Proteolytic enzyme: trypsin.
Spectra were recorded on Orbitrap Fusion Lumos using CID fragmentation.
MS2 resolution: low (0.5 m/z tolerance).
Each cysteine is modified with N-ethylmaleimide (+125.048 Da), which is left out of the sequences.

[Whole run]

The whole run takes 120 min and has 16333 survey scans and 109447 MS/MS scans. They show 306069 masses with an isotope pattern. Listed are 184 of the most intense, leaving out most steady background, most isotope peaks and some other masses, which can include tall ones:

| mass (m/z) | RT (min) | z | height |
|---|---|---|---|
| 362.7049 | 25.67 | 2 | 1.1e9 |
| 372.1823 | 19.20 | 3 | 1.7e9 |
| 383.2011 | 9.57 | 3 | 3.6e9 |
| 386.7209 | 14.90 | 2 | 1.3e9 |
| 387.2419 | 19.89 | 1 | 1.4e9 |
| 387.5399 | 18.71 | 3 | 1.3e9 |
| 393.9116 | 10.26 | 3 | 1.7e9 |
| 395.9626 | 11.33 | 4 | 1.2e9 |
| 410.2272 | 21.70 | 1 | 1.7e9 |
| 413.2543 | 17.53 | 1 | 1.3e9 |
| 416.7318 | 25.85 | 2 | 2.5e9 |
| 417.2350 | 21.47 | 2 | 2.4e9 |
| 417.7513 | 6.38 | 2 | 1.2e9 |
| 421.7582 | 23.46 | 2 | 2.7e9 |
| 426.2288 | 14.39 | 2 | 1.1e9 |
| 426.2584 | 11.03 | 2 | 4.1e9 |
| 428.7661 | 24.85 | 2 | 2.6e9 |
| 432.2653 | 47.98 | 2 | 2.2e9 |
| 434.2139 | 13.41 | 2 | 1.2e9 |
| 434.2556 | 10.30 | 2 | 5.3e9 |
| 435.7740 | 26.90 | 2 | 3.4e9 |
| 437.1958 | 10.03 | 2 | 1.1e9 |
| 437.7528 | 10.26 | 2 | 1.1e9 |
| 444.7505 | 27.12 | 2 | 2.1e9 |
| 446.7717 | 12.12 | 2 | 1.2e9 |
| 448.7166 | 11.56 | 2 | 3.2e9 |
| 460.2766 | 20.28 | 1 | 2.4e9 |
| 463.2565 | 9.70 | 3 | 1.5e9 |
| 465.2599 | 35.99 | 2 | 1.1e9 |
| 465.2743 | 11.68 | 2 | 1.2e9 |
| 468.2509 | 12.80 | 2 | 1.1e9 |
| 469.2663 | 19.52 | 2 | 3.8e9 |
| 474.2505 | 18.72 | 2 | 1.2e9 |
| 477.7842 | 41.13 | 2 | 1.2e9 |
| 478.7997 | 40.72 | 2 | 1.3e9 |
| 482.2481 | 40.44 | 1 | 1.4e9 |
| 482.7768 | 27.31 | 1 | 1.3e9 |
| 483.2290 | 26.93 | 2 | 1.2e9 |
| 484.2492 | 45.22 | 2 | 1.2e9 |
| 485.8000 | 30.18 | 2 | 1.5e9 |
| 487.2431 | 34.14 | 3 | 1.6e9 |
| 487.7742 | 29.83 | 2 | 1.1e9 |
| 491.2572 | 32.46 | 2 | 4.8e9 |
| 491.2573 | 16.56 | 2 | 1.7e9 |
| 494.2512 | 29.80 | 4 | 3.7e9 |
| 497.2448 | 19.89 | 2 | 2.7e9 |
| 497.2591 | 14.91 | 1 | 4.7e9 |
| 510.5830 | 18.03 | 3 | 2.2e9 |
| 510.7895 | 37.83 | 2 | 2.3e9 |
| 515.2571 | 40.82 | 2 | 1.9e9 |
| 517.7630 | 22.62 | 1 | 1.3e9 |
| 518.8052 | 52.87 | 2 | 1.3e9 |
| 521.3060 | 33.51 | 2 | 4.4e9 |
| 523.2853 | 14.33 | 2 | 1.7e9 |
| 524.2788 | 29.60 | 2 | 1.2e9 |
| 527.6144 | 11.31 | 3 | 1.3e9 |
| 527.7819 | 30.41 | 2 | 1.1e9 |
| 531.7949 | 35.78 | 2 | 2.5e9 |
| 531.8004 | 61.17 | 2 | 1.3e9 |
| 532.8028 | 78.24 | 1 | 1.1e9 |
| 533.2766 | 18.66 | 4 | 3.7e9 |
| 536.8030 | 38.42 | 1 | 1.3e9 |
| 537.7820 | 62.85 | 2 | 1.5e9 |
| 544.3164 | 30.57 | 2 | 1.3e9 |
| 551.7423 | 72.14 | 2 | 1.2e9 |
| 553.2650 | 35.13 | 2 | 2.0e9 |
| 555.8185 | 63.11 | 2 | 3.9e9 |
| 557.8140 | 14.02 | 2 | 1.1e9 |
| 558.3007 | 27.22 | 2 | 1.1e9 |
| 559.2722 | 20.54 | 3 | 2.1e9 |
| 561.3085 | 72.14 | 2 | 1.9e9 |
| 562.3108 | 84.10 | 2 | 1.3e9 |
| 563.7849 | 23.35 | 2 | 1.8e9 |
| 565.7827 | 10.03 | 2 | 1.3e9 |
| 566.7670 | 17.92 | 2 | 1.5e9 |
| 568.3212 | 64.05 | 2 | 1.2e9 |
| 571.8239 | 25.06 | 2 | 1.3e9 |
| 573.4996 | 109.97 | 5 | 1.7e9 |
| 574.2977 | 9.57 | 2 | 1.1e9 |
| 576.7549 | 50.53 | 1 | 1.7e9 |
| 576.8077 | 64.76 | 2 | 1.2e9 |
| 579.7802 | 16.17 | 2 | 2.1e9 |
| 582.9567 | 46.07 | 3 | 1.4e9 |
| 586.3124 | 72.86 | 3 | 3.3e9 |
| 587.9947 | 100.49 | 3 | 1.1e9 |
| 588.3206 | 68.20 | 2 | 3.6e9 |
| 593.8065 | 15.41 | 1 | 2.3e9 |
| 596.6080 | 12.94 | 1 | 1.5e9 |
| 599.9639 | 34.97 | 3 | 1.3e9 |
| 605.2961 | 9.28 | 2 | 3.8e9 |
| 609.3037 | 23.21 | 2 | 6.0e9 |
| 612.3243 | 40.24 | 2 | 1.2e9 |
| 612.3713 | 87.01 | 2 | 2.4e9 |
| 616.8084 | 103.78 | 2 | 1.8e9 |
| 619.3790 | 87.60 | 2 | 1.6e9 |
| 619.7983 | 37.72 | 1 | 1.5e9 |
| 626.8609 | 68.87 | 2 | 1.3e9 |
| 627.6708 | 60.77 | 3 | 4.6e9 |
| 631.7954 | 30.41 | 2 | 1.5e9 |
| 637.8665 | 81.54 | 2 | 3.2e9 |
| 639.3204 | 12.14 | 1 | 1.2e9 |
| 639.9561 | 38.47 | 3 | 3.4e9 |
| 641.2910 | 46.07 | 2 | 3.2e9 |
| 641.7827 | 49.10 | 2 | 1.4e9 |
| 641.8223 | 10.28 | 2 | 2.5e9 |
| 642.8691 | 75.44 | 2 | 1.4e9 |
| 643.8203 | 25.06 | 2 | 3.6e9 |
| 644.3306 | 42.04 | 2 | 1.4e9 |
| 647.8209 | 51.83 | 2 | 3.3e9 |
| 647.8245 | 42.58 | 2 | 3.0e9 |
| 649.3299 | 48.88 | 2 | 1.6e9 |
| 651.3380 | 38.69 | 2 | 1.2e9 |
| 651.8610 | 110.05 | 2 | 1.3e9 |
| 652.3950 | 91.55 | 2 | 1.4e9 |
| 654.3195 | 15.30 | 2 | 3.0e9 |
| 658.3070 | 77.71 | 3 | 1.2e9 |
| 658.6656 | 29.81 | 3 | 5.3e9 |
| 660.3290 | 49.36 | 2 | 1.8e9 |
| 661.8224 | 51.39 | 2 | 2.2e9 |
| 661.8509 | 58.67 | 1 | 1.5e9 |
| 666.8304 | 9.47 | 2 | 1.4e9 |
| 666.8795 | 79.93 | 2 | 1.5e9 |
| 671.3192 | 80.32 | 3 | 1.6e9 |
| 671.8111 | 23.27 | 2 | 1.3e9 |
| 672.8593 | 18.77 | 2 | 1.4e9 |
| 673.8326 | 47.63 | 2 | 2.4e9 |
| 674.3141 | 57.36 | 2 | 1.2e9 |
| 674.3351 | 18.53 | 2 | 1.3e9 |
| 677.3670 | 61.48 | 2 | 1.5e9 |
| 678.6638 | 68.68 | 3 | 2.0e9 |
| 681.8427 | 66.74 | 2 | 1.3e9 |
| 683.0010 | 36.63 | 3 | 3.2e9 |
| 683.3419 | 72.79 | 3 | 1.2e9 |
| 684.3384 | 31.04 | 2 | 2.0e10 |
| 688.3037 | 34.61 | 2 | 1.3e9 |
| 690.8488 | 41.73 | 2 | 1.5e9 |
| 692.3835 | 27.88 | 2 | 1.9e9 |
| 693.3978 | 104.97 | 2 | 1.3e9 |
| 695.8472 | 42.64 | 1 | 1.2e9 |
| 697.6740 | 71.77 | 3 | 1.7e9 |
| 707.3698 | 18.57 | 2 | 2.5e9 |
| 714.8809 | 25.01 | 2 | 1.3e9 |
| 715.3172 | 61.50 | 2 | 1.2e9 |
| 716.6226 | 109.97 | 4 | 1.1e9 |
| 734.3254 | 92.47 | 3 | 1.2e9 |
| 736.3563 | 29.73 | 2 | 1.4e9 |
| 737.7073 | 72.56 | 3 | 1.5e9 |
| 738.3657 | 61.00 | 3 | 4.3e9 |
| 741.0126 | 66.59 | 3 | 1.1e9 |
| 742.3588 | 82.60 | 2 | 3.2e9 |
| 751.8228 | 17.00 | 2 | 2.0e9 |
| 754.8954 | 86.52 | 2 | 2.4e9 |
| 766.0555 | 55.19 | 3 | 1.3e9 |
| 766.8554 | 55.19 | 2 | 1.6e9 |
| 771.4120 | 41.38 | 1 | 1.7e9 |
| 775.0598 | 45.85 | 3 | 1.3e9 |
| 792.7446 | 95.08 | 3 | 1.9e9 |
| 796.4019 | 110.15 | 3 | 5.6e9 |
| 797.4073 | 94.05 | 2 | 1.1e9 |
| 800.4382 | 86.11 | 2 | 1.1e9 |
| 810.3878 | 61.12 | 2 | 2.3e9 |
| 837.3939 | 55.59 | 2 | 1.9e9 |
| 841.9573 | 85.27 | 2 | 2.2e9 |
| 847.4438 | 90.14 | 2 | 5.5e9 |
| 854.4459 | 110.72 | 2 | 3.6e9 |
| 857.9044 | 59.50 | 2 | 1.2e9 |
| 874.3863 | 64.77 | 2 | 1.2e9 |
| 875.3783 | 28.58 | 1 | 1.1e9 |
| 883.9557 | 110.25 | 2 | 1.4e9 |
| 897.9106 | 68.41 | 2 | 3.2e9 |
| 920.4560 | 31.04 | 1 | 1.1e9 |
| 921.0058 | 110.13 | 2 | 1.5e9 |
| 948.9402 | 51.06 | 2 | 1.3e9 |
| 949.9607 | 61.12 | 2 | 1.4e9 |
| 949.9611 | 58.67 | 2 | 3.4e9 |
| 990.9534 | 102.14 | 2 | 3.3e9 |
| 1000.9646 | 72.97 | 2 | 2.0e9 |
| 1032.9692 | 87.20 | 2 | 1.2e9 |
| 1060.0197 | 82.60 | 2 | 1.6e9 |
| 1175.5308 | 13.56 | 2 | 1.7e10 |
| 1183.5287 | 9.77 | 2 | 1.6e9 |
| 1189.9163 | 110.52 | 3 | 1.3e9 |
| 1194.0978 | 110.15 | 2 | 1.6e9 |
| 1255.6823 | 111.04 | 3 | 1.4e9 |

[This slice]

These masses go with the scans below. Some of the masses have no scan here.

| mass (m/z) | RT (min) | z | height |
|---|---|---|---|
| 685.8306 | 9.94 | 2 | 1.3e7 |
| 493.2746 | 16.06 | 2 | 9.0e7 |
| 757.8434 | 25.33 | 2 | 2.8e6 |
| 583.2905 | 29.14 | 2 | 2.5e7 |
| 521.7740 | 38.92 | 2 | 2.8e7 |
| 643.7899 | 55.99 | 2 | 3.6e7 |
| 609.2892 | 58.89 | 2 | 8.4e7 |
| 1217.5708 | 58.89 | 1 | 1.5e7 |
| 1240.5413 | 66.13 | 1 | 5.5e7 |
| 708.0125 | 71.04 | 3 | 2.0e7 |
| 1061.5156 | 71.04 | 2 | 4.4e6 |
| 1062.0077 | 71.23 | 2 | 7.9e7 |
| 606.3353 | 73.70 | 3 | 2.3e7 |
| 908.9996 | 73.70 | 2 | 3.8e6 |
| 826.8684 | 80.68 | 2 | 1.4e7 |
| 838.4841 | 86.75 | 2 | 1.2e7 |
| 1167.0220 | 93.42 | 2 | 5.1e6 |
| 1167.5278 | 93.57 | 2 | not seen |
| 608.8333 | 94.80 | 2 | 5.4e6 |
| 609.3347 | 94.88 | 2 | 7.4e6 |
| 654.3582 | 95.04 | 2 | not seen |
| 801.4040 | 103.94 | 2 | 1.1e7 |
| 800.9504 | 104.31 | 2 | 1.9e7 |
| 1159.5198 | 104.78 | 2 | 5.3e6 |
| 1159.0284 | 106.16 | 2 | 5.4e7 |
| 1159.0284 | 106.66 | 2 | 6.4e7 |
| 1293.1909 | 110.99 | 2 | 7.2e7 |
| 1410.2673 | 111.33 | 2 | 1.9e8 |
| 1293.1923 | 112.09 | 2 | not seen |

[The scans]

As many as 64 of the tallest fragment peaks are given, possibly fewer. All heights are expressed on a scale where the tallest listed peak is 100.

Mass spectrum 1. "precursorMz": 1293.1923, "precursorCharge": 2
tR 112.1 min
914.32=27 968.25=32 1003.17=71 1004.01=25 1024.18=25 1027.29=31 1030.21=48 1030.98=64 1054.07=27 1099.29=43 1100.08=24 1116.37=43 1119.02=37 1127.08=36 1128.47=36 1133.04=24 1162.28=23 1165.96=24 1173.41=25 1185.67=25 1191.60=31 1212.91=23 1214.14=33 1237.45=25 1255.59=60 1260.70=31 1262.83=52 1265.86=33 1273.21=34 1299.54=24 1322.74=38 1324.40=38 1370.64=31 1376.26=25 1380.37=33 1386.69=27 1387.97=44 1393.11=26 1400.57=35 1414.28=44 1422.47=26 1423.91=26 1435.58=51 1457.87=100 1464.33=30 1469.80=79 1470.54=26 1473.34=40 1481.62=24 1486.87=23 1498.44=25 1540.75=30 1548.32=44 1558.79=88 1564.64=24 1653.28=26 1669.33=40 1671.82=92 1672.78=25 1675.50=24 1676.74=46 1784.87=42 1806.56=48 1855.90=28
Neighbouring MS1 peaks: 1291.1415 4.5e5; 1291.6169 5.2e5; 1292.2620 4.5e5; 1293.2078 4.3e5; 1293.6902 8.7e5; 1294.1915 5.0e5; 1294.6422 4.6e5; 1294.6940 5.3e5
Likeliest peptide: EMLQDIAILTGGQVISEELGLDLK
Confidence: fairly confident, 90%
Alternative assignments: none
Fragment assignments:
y10: 1116.37
y13: 1400.57
y14: 1457.87
y15: 1558.79
y16: 1671.82
y17: 1784.87
y18: 1855.90
b8: 914.32
b9: 1027.29
b10: 1128.47
b11: 1185.67
b13: 1370.64
b14: 1469.80
y15-H2O: 1540.75
b15-H2O: 1564.64
y16 iso1: 1672.78

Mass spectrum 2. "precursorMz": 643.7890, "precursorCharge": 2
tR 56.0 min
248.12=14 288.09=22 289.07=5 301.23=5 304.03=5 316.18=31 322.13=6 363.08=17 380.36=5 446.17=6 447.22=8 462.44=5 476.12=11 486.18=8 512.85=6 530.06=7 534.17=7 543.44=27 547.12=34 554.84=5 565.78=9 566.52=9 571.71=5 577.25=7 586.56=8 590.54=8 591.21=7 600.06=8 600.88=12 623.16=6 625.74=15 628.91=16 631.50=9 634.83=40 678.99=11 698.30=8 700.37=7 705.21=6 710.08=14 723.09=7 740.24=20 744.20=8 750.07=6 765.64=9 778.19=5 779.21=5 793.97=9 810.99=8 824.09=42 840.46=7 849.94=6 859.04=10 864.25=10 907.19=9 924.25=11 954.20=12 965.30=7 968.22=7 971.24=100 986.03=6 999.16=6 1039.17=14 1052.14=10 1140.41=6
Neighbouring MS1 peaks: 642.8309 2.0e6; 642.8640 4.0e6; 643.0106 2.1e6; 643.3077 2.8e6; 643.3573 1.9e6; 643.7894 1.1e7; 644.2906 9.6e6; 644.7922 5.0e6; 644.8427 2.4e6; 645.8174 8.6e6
Likeliest peptide: SCFNYALDTK
Confidence: confident, 99%
Alternative assignments: none
Fragment assignments:
y2: 248.12
y3: 363.08
y4: 476.12
y5: 547.12
y6: 710.08
y7: 824.09
y8: 971.24
y8^2: 486.18
y9^2: 600.06
b2: 316.18
b4: 577.25
b5: 740.24
b6: 810.99
b7: 924.25
b8: 1039.17
b9: 1140.41
y5-NH3: 530.06
b5-NH3: 723.09
b7-NH3: 907.19
a2: 288.09
parent-H2O^2: 634.83

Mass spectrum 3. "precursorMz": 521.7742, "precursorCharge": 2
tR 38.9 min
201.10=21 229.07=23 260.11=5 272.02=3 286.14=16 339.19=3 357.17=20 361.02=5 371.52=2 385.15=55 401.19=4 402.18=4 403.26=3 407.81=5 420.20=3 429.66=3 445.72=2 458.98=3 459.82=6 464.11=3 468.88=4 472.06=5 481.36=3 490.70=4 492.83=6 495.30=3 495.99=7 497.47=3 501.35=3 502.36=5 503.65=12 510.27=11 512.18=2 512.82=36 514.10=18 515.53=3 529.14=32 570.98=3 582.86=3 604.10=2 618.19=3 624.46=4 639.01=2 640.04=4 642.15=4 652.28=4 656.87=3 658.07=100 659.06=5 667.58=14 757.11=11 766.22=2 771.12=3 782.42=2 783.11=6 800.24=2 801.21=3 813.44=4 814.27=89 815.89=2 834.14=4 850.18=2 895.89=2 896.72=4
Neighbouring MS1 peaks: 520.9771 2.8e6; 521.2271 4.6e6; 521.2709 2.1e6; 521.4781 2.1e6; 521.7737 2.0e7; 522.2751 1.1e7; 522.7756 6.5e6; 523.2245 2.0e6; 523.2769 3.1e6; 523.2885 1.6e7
Likeliest peptide: DLGVEPGDIK
Confidence: confident, 98%
Alternative assignments: none
Fragment assignments:
y2: 260.11
y5: 529.14
y6: 658.07
y7: 757.11
y8: 814.27
b2: 229.07
b3: 286.14
b4: 385.15
b5: 514.10
b8: 783.11
a2: 201.10
a4 or y3-H2O: 357.17
parent-H2O^2: 512.82
y6 iso1: 659.06

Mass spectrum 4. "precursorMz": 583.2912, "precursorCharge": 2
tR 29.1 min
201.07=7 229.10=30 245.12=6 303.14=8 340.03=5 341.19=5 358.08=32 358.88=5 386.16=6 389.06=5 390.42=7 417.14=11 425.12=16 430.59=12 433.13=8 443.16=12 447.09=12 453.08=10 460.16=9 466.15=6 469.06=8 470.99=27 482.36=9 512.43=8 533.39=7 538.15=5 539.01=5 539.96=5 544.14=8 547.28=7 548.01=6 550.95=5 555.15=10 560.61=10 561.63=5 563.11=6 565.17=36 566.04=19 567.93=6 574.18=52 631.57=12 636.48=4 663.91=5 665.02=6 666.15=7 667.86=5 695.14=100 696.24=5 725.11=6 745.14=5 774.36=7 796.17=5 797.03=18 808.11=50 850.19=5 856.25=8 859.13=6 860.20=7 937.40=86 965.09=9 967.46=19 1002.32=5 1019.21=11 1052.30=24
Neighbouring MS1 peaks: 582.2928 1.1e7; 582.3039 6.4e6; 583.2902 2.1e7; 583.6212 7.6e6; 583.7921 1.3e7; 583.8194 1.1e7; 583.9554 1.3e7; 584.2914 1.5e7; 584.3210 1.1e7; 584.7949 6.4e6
Likeliest peptide: IDEIDYNGVK
Confidence: confident, 99%
Alternative assignments: none
Fragment assignments:
y3: 303.14
y4: 417.14
y6: 695.14
y7: 808.11
y8: 937.40
y8^2: 469.06
y9: 1052.30
b2: 229.10
b3: 358.08
b4: 470.99
b9: 1019.21
y5-NH3: 563.11
y8-H2O^2: 460.16
b3-H2O: 340.03
b4-H2O: 453.08
b9-NH3: 1002.32
a2: 201.07
a4: 443.16
parent-H2O^2: 574.18
y6 iso1: 696.24

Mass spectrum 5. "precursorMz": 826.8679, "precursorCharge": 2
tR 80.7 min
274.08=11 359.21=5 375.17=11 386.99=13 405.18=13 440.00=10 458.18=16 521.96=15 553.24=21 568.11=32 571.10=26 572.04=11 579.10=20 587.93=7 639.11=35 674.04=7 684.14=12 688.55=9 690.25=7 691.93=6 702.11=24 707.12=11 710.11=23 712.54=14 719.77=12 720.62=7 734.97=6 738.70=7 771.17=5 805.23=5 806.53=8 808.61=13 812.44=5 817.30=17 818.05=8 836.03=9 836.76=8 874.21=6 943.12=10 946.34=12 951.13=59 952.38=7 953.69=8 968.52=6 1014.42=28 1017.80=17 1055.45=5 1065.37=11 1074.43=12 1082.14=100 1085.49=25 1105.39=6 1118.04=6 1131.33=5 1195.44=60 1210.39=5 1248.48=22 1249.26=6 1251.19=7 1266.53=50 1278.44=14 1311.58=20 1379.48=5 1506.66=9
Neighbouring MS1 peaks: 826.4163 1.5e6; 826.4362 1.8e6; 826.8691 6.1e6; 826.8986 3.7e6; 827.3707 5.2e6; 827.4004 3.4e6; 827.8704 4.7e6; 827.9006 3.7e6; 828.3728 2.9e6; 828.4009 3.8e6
Likeliest peptide: TGDIALMDEQGFCK
Confidence: confident, 99%
Alternative assignments: none
Fragment assignments:
y2: 375.17
y3: 521.96
y4: 579.10
y5: 707.12
y6: 836.03
y7: 951.13
y8: 1082.14
y9: 1195.44
y10: 1266.53
y11: 1379.48
b3: 274.08
b4: 386.99
b5: 458.18
b6: 571.10
b7: 702.11
b8: 817.30
b9: 946.34
b10: 1074.43
b11: 1131.33
b12: 1278.44
b13: 1506.66
y10-H2O: 1248.48
y12-H2O^2: 738.70
b5-H2O: 440.00
b6-H2O: 553.24
b7-H2O: 684.14
a4: 359.21
b6 iso1: 572.04

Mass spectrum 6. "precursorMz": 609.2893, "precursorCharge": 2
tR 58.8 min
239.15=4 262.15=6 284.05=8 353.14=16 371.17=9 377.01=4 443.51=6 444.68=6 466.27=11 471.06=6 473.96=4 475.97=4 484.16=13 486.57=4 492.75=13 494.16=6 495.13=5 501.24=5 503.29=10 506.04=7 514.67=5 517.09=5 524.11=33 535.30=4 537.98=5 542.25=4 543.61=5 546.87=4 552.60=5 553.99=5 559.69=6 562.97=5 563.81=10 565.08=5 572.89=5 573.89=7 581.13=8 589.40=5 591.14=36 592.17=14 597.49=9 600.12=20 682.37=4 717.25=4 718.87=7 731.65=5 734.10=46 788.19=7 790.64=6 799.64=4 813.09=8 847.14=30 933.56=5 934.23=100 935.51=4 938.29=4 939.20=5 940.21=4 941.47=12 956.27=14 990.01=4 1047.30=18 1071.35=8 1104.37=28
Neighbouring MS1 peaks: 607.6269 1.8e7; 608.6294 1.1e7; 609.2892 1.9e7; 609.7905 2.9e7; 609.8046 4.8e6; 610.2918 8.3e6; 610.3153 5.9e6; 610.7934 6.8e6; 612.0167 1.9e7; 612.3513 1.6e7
Likeliest peptide: IGISICEDDK
Confidence: confident, 99%
Alternative assignments: none
Fragment assignments:
y3: 377.01
y4: 506.04
y5: 734.10
y6: 847.14
y7: 934.23
y8: 1047.30
y8^2: 524.11
y9: 1104.37
y9^2: 552.60
b3: 284.05
b4: 371.17
b5: 484.16
b8: 956.27
b9: 1071.35
b4-H2O: 353.14
b5-H2O: 466.27
b8-H2O: 938.29
parent-H2O^2: 600.12

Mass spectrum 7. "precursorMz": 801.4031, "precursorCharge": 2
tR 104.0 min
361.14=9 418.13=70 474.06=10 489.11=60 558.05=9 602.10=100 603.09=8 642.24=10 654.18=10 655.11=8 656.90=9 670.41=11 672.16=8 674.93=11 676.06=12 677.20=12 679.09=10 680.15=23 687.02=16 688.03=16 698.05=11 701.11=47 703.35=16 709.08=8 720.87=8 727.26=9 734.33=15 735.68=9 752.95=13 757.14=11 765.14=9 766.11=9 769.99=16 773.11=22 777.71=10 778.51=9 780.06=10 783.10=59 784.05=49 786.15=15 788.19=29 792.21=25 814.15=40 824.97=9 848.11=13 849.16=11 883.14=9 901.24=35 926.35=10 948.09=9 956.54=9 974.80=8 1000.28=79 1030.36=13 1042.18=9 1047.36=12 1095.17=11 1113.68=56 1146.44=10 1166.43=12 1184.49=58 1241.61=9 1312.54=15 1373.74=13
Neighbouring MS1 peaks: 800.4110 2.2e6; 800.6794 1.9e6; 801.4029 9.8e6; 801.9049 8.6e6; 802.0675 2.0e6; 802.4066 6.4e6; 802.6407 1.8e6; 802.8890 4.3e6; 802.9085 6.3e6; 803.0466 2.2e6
Likeliest peptide: DITDDDILVLAGADR
Confidence: confident, 99%
Alternative assignments: none
Fragment assignments:
y3: 361.14
y4: 418.13
y5: 489.11
y6: 602.10
y7: 701.11
y8: 814.15
y13: 1373.74
b6: 674.93
b7: 788.19
b8: 901.24
b9: 1000.28
b10: 1113.68
b11: 1184.49
b12: 1241.61
b13: 1312.54
b8-H2O: 883.14
b11-H2O: 1166.43
parent-H2O^2: 792.21
y6 iso1: 603.09

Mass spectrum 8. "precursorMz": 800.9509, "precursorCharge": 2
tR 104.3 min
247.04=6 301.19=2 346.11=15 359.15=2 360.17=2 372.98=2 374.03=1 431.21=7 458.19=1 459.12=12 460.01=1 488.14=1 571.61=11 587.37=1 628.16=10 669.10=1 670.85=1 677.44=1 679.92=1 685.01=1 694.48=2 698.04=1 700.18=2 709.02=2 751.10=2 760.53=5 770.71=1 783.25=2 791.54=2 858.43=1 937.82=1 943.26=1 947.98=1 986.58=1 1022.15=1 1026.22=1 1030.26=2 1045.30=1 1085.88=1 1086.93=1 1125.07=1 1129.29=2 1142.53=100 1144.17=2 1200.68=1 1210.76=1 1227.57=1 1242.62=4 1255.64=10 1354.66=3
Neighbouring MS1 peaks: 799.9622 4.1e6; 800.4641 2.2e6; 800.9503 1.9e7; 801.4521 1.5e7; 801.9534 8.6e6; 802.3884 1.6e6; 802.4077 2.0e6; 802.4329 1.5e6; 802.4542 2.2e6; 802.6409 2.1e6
Likeliest peptide: VFVIPTDEELVIAR
Confidence: confident, 99%
Alternative assignments: none
Fragment assignments:
y3: 359.15
y10: 1142.53
y10^2: 571.61
y11: 1255.64
y11^2: 628.16
y12: 1354.66
b2: 247.04
b3: 346.11
b4: 459.12
b11: 1242.62
a4: 431.21
b4 iso1: 460.01

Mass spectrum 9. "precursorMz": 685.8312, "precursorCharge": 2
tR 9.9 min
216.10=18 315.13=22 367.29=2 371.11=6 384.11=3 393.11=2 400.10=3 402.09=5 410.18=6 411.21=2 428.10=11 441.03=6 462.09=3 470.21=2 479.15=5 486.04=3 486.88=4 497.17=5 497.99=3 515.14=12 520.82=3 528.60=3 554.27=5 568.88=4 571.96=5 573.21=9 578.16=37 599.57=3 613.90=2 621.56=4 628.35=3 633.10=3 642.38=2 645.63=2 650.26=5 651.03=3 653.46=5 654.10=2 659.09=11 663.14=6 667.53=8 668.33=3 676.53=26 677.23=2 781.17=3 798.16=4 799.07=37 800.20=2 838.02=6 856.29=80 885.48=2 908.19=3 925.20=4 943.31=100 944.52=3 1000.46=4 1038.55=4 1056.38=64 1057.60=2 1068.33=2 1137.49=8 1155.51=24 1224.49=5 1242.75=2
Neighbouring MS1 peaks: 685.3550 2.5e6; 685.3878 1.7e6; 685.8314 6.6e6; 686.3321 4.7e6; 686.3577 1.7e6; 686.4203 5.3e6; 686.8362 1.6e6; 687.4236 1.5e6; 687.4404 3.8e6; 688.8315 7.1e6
Likeliest peptide: SQVLSGPESDHSK
Confidence: confident, 99%
Alternative assignments: none
Fragment assignments:
y3: 371.11
y4: 486.04
y5: 573.21
y7: 799.07
y8: 856.29
y9: 943.31
y10: 1056.38
y11: 1155.51
y11^2: 578.16
y12^2: 642.38
b2: 216.10
b3: 315.13
b4: 428.10
b5: 515.14
b9: 885.48
b10: 1000.46
b11: 1137.49
b12: 1224.49
y10-H2O: 1038.55
b4-H2O: 410.18
b5-H2O: 497.17
b6-H2O: 554.27
parent-H2O^2: 676.53
y7 iso1: 800.20

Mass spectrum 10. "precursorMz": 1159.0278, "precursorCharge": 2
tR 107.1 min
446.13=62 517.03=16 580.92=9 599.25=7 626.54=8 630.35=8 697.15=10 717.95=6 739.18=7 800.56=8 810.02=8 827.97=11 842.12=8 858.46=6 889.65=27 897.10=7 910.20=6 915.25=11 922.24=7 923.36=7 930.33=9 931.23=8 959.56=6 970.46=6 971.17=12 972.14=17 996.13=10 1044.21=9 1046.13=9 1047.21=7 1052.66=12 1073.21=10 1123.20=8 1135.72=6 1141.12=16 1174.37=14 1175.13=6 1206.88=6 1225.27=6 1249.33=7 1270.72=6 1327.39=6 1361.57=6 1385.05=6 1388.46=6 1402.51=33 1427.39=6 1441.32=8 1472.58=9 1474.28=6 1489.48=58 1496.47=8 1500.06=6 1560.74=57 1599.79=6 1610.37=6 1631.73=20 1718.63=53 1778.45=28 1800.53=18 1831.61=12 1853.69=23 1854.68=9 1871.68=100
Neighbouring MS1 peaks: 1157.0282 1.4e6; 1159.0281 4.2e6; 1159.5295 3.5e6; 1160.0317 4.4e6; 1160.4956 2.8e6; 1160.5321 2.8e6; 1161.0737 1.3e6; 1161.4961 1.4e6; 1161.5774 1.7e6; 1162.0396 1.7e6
Likeliest peptide: EDQIISAASCTTNCLAPMAK
Confidence: confident, 99%
Alternative assignments: none
Fragment assignments:
y4: 446.13
y5: 517.03
y6: 630.35
y7: 858.46
y8: 972.14
y9: 1073.21
y10: 1174.37
y11: 1402.51
y12: 1489.48
y13: 1560.74
y14: 1631.73
y15: 1718.63
y16: 1831.61
b5: 599.25
b8: 827.97
b9: 915.25
b15: 1800.53
b16: 1871.68
y12-NH3: 1472.58
b7-H2O: 739.18
b9-H2O: 897.10
b12-H2O: 1327.39
b13-H2O: 1441.32
b16-H2O: 1853.69

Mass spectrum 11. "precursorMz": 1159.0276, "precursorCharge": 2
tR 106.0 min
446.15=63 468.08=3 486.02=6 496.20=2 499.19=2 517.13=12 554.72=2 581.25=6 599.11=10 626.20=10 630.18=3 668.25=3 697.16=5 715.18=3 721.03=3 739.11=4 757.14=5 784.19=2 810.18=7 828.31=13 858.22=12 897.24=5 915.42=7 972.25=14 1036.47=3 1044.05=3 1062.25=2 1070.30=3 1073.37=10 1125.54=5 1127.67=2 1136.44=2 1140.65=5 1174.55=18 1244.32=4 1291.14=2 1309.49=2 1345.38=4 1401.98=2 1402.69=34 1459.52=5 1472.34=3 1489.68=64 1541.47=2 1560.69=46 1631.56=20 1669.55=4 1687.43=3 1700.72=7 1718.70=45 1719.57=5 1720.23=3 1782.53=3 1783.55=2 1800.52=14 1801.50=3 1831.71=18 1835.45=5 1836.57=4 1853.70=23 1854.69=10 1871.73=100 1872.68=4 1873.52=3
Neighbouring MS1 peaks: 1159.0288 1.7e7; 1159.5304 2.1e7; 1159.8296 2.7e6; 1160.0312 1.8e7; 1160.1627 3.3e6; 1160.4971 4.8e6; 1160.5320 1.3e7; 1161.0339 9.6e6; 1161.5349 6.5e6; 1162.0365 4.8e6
The same precursor as scan 10. The peaks in common include scan 10's y9, y10, y11, y12, y13, y14, y15 and y16.
Likeliest peptide: EDQIISAASCTTNCLAPMAK
Confidence: confident, 99%
Alternative assignments: none
Fragment assignments:
y4: 446.15
y5: 517.13
y6: 630.18
y7: 858.22
y8: 972.25
y9: 1073.37
y10: 1174.55
y11: 1402.69
y12: 1489.68
y13: 1560.69
y14: 1631.56
y15: 1718.70
y16: 1831.71
b4: 486.02
b5: 599.11
b7: 757.14
b8: 828.31
b9: 915.42
b11: 1244.32
b12: 1345.38
b13: 1459.52
b14: 1687.43
b15: 1800.52
b16: 1871.73
y5-H2O: 499.19
y15-H2O: 1700.72
b4-H2O: 468.08
b5-H2O: 581.25
b6-H2O: 668.25
b7-H2O: 739.11
b8-H2O: 810.18
b9-H2O: 897.24
b10-H2O: 1125.54
b14-H2O: 1669.55
b15-H2O: 1782.53
b16-H2O: 1853.70
y15 iso1: 1719.57
b15 iso1: 1801.50
b16 iso1: 1872.68

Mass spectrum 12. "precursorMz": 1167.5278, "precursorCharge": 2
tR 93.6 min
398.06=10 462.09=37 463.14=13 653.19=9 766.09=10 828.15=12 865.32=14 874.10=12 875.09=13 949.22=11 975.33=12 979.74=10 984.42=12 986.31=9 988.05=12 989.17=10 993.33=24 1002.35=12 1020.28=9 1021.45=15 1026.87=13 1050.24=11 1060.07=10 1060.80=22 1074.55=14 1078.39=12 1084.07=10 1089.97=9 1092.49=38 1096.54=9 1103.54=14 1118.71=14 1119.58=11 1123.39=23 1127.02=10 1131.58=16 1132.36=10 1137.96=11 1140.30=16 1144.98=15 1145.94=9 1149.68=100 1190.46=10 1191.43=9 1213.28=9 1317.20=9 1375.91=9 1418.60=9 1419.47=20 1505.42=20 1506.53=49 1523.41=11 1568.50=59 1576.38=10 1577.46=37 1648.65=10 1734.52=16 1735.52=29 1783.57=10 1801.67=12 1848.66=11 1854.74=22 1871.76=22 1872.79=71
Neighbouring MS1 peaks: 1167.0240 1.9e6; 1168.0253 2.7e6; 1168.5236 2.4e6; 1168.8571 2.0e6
Compared with scan 10, the neutral mass is about 17.00 Da heavier. The peaks in common include scan 10's b8. Shifted by that mass: that scan's y11 to 1419.47, y12 to 1506.53, y13 to 1577.46, y14 to 1648.65, y15 to 1735.52.
Likeliest peptide: EDQIISAASCTTN(deam)CLAPM(ox)AK
Confidence: leaning, 70%
Alternative assignments: EDQIISAASCTTNCLAPM(ox)AK with an M+1 precursor (doubtful, 20%)
Fragment assignments for the first candidate:
y4: 462.09
y7: 874.10
y11: 1419.47
y12: 1506.53
y13: 1577.46
y14: 1648.65
y15: 1735.52
y16: 1848.66
b8: 828.15
b15: 1801.67
b16: 1872.79
b15-H2O: 1783.57
b16-H2O: 1854.74
y4 iso1: 463.14

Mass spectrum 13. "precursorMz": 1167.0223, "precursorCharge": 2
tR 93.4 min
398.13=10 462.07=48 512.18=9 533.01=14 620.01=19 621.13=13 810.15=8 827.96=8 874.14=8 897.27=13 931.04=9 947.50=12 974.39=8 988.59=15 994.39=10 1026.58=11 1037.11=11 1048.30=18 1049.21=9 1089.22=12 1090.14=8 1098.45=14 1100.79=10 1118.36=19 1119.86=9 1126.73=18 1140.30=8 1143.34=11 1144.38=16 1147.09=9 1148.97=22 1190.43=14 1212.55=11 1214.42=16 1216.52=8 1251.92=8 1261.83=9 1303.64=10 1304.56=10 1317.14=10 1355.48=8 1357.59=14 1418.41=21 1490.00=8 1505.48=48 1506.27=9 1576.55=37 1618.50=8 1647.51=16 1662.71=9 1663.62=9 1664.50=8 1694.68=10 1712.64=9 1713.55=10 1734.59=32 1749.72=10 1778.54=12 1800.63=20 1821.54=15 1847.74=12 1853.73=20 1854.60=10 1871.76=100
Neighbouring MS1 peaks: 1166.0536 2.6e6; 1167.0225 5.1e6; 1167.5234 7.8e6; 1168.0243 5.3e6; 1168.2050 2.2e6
Compared with scan 10, the neutral mass is about 15.99 Da heavier. Recurring here: scan 10's b15 and b16. Shifted by that mass: scan 10's y4 to 462.07, y5 to 533.01, y7 to 874.14, y9 to 1089.22, y10 to 1190.43.
Likeliest peptide: EDQIISAASCTTNCLAPM(ox)AK
Confidence: confident, 99%
Alternative assignments: none
Fragment assignments:
y4: 462.07
y5: 533.01
y7: 874.14
y9: 1089.22
y10: 1190.43
y11: 1418.41
y12: 1505.48
y13: 1576.55
y14: 1647.51
y15: 1734.59
y16: 1847.74
b10: 1143.34
b15: 1800.63
b16: 1871.76
b9-H2O: 897.27
b16-H2O: 1853.73
y9 iso1: 1090.14

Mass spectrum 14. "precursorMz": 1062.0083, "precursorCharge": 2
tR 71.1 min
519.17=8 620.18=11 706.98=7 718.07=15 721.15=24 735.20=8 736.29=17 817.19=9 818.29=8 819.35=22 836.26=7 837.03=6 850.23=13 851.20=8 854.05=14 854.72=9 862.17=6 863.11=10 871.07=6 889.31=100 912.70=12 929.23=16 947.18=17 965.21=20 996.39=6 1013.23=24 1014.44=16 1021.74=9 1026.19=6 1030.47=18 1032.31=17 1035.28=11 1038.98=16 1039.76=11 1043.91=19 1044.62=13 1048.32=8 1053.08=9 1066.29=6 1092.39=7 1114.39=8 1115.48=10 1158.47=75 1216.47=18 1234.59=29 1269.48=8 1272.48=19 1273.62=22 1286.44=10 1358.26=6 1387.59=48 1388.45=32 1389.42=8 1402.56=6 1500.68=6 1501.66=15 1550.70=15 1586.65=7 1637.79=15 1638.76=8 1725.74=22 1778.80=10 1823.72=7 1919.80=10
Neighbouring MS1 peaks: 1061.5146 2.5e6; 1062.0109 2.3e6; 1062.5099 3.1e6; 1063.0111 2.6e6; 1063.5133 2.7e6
Likeliest peptide: N(deam)ALVSHLDGTTPVCEDIGR
Confidence: leaning, 70%
Alternative assignments: none
Fragment assignments:
y6: 817.19
y8: 1013.23
y9: 1114.39
y11: 1272.48
y12: 1387.59
y13: 1500.68
y14: 1637.79
y14^2: 819.35
y15^2: 863.11
y16: 1823.72
y16^2: 912.70
b7: 736.29
b16: 1778.80
y8-NH3: 996.39
y15-H2O^2: 854.05
y17-NH3: 1919.80
b11-H2O: 1092.39
parent-H2O^2: 1053.08
y12 iso1: 1388.45
y14 iso1: 1638.76

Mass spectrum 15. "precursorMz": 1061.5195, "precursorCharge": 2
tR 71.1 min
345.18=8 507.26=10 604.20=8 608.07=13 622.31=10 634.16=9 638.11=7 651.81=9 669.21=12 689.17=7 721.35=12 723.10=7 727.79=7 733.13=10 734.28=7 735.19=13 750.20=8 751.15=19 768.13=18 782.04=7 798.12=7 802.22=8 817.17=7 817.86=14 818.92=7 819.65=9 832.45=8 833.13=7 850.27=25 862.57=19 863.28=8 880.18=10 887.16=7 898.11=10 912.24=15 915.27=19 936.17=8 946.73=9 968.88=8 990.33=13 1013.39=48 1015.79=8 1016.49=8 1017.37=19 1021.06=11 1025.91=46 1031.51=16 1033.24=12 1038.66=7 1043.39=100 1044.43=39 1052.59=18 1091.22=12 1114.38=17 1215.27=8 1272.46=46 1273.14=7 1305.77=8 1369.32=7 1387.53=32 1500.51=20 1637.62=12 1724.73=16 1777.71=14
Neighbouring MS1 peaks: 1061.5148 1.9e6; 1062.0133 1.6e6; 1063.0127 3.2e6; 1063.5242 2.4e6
Likeliest peptide: NALVSHLDGTTPVCEDIGR
Confidence: confident, 99%
Alternative assignments: none
Fragment assignments:
y3: 345.18
y6: 817.17
y8: 1013.39
y9: 1114.38
y10^2: 608.07
y11: 1272.46
y12: 1387.53
y13: 1500.51
y14: 1637.62
y15: 1724.73
y15^2: 863.28
y16^2: 912.24
y17^2: 968.88
b6: 622.31
b7: 735.19
b8: 850.27
b16: 1777.71
b6-H2O: 604.20
b8-H2O: 832.45
b10-H2O: 990.33
parent-H2O^2: 1052.59

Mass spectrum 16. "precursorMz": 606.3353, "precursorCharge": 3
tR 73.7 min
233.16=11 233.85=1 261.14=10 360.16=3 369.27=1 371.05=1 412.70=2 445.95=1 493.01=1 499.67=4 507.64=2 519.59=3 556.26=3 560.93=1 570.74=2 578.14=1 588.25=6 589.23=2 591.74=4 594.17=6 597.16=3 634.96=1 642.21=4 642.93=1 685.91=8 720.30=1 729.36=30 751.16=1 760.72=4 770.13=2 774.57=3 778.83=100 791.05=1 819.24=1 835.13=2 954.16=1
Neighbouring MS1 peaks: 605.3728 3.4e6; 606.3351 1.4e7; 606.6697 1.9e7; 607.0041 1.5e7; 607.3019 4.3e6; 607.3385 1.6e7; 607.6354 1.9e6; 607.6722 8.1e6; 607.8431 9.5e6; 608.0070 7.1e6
Likeliest peptide: FIVSSTALSSHLQAISR
Confidence: confident, 99%
Alternative assignments: none
Fragment assignments:
y9^2: 499.67
y11^2: 591.74
y12^2: 642.21
y13^2: 685.91
y14^2: 729.36
y15^3: 519.59
b2: 261.14
b3: 360.16
a2: 233.16
y15^2 or b15^2: 778.83

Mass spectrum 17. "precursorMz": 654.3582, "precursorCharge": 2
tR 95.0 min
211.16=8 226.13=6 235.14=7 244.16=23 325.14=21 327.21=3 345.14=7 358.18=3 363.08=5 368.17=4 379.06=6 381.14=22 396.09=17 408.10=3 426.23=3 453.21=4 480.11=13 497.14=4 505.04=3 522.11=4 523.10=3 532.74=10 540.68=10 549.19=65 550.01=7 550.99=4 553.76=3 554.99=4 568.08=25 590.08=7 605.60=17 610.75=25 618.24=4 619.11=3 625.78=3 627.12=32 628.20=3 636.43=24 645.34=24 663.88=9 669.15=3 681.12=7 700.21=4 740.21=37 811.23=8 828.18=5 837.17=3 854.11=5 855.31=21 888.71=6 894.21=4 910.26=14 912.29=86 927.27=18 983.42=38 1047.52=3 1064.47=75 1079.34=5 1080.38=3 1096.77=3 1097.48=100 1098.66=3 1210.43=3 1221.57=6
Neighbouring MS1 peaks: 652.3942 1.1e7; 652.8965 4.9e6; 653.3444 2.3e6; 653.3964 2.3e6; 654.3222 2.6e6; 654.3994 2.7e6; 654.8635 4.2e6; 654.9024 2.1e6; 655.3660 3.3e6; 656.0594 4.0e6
Likeliest peptide: PINAGDLFVHPK
Confidence: confident, 99%
Alternative assignments: none
Fragment assignments:
y2: 244.16
y3: 381.14
y4: 480.11
y5: 627.12
y6: 740.21
y7: 855.31
y8: 912.29
y9: 983.42
y10: 1097.48
y10^2: 549.19
y11: 1210.43
y11^2: 605.60
b2: 211.16
b3: 325.14
b4: 396.09
b5: 453.21
b6: 568.08
b7: 681.12
b8: 828.18
b9: 927.27
b10: 1064.47
b10^2: 532.74
y2-H2O: 226.13
y3-H2O: 363.08
y10-H2O: 1079.34
b4-NH3: 379.06
b8-NH3: 811.23
b9-NH3: 910.26
b10-NH3: 1047.52
a4: 368.17
parent-H2O^2: 645.34
y5 iso1: 628.20
y10 iso1: 1098.66

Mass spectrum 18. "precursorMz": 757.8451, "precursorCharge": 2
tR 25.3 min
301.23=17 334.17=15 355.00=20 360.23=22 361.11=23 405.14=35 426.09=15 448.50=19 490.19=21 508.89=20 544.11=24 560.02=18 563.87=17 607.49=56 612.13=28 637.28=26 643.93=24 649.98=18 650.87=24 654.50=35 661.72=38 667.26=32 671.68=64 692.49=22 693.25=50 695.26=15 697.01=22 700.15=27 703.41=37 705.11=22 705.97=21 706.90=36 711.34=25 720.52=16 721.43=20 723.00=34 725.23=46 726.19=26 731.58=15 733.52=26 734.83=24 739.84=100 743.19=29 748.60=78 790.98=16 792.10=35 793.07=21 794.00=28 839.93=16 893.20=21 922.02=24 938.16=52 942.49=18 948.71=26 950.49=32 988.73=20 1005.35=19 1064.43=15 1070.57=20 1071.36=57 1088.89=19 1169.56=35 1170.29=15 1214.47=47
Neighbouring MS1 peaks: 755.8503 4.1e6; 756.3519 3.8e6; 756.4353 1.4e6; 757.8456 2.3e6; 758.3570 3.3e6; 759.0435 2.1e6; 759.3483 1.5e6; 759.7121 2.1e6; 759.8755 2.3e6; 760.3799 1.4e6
Likeliest peptide: unassigned

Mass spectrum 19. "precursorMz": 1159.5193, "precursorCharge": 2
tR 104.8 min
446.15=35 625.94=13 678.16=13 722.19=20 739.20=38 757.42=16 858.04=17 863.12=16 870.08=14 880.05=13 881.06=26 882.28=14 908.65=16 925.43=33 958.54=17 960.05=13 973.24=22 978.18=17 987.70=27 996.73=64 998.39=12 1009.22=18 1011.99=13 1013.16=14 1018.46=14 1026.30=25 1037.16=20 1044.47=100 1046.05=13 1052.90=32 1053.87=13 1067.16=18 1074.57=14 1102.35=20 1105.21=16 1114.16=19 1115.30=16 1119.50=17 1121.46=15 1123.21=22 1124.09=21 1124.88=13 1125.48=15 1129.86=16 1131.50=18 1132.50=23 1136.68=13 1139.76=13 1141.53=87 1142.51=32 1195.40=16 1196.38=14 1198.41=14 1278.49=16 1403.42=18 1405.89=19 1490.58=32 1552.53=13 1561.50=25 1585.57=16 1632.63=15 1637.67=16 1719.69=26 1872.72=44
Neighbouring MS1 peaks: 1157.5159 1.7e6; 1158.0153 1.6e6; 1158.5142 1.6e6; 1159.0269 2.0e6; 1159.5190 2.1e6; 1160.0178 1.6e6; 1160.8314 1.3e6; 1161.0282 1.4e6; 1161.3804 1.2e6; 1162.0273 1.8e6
Relative to scan 13, the neutral mass is about 15.01 Da lighter. Shifted by that mass: scan 13's y9 to 1074.57, y11 to 1403.42, y12 to 1490.58, y13 to 1561.50, y14 to 1632.63.
Likeliest peptide: EDQIISAASCTTN(deam)CLAPMAK
Confidence: confident, 98%
Alternative assignments: none
Fragment assignments:
y4: 446.15
y9: 1074.57
y11: 1403.42
y12: 1490.58
y13: 1561.50
y14: 1632.63
y15: 1719.69
b7: 757.42
b16: 1872.72
b7-H2O: 739.20
b10-H2O: 1125.48
y8 or y17^2: 973.24

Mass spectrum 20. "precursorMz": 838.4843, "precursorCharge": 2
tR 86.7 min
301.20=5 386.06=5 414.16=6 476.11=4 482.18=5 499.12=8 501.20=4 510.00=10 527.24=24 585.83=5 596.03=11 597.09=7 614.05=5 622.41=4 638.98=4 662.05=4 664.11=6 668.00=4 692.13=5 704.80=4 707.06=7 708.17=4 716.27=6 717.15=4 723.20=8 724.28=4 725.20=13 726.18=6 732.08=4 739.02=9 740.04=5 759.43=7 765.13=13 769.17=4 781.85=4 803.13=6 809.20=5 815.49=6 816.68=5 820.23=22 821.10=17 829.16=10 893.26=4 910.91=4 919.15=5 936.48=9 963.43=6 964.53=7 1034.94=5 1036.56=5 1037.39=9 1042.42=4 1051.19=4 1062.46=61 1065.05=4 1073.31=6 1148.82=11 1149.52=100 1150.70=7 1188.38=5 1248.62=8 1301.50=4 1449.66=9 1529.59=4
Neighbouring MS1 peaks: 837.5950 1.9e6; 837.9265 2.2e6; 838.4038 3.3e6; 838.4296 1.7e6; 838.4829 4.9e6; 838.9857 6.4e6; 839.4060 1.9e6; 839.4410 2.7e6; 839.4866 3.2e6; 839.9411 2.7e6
Likeliest peptide: IISNVSPTVTYAGLLK
Confidence: confident, 99%
Alternative assignments: none
Fragment assignments:
y5: 501.20
y10: 1062.46
y11: 1149.52
y12: 1248.62
y14: 1449.66
y14^2: 725.20
y15^2: 781.85
b5: 527.24
a5: 499.12
parent-H2O^2: 829.16
y11 iso1: 1150.70

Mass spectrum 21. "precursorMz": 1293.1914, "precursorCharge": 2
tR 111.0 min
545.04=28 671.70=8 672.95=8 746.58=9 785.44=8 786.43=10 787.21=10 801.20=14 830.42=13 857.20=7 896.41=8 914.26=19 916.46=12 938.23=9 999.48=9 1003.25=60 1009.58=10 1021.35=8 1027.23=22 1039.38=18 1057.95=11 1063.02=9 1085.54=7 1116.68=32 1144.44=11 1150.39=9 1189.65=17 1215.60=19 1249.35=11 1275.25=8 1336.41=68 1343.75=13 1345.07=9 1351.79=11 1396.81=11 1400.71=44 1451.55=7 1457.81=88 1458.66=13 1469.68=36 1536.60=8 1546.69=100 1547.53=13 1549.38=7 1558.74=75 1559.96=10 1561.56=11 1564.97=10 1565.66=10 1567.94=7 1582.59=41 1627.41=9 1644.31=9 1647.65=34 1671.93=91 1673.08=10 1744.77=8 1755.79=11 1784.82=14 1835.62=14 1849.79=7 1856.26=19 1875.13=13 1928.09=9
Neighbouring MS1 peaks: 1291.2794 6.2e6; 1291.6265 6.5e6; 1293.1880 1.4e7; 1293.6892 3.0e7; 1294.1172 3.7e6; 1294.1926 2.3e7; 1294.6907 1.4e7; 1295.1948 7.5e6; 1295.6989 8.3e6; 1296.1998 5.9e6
Same precursor as scan 1. The peaks in common include that scan's b9, b14, y10, y13, y14, y15, y16 and y17.
Likeliest peptide: EMLQDIAILTGGQVISEELGLDLK
Confidence: confident, 99%
Alternative assignments: none
Fragment assignments:
y5: 545.04
y8: 916.46
y9: 1003.25
y10: 1116.68
y11: 1215.60
y12: 1343.75
y13: 1400.71
y14: 1457.81
y15: 1558.74
y16: 1671.93
y17: 1784.82
b7: 801.20
b8: 914.26
b9: 1027.23
b14: 1469.68
b15: 1582.59
b18: 1928.09
b8-H2O: 896.41
b9-H2O: 1009.58
b14-H2O: 1451.55
b15-NH3: 1565.66
a9: 999.48
y14 iso1: 1458.66
y16 iso1: 1673.08

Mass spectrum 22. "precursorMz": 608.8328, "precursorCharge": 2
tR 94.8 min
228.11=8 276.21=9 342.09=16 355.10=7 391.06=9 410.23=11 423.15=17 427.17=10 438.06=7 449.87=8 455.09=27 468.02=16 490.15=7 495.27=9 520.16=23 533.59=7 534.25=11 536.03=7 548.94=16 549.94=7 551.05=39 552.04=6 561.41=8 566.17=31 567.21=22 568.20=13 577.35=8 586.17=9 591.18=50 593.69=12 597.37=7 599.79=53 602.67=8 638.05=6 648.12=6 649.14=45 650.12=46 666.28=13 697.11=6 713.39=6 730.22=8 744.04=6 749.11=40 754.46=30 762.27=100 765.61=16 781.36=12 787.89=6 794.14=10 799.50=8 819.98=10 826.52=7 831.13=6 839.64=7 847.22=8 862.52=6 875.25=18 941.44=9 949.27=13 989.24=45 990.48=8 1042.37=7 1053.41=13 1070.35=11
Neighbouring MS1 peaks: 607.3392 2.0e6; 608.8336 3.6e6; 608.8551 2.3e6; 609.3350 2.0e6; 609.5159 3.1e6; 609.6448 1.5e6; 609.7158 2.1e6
Likeliest peptide: LNNLLEEMLK
Confidence: confident, 99%
Alternative assignments: none
Fragment assignments:
y3: 391.06
y4: 520.16
y5: 649.14
y6: 762.27
y7: 875.25
y8: 989.24
y8^2: 495.27
b2: 228.11
b3: 342.09
b4: 455.09
b6: 697.11
b9: 1070.35
b9-NH3: 1053.41
a4: 427.17
a9: 1042.37
parent-H2O^2: 599.79

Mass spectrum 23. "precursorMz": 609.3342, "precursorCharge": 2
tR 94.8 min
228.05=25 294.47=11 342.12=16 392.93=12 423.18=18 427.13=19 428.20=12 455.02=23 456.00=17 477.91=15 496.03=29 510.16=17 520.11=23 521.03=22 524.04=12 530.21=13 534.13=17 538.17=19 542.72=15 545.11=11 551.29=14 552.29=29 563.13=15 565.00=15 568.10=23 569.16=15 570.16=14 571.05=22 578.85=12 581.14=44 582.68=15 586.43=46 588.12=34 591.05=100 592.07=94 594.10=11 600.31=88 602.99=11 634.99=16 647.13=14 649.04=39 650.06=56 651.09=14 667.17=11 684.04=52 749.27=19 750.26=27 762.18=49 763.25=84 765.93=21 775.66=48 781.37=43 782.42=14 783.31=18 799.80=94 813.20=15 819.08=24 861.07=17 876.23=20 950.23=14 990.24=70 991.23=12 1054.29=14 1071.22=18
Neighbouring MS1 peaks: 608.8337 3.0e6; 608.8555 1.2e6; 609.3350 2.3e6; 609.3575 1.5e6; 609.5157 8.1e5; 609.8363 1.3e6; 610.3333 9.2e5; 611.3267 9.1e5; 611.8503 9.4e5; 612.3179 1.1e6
Likeliest peptide: LNNLLEEMLK with an M+1 precursor
Confidence: leaning, 65%
Alternative assignments: none
Fragment assignments:
y4: 520.11
y5: 649.04
y6: 762.18
y9^2: 552.29
b2: 228.05
b3: 342.12
b4: 455.02
b5: 568.10
a4: 427.13

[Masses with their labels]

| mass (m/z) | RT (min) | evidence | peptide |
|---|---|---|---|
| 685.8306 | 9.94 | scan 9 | SQVLSGPESDHSK |
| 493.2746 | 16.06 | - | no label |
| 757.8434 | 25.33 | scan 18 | no label |
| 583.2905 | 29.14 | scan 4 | IDEIDYNGVK |
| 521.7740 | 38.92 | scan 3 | DLGVEPGDIK |
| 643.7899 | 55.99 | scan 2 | SCFNYALDTK |
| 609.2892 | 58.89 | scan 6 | IGISICEDDK |
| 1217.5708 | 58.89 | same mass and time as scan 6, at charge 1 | IGISICEDDK |
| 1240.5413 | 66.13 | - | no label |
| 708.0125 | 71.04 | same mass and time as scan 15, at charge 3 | NALVSHLDGTTPVCEDIGR |
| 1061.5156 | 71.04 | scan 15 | NALVSHLDGTTPVCEDIGR |
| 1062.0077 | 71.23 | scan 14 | N(deam)ALVSHLDGTTPVCEDIGR (uncertain) |
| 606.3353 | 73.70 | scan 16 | FIVSSTALSSHLQAISR |
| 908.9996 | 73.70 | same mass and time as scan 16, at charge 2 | FIVSSTALSSHLQAISR |
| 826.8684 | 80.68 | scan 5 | TGDIALMDEQGFCK |
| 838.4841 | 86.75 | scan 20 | IISNVSPTVTYAGLLK |
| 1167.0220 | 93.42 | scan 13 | EDQIISAASCTTNCLAPM(ox)AK |
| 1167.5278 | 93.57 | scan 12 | EDQIISAASCTTN(deam)CLAPM(ox)AK (uncertain) |
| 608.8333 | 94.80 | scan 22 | LNNLLEEMLK |
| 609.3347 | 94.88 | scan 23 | LNNLLEEMLK with an M+1 precursor (uncertain) |
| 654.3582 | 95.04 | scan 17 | PINAGDLFVHPK |
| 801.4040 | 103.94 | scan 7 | DITDDDILVLAGADR |
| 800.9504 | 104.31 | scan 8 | VFVIPTDEELVIAR |
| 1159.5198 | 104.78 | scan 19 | EDQIISAASCTTN(deam)CLAPMAK |
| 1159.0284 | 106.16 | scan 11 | EDQIISAASCTTNCLAPMAK |
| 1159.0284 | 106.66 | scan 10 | EDQIISAASCTTNCLAPMAK |
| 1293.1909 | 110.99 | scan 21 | EMLQDIAILTGGQVISEELGLDLK |
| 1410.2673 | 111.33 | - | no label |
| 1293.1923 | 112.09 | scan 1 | EMLQDIAILTGGQVISEELGLDLK |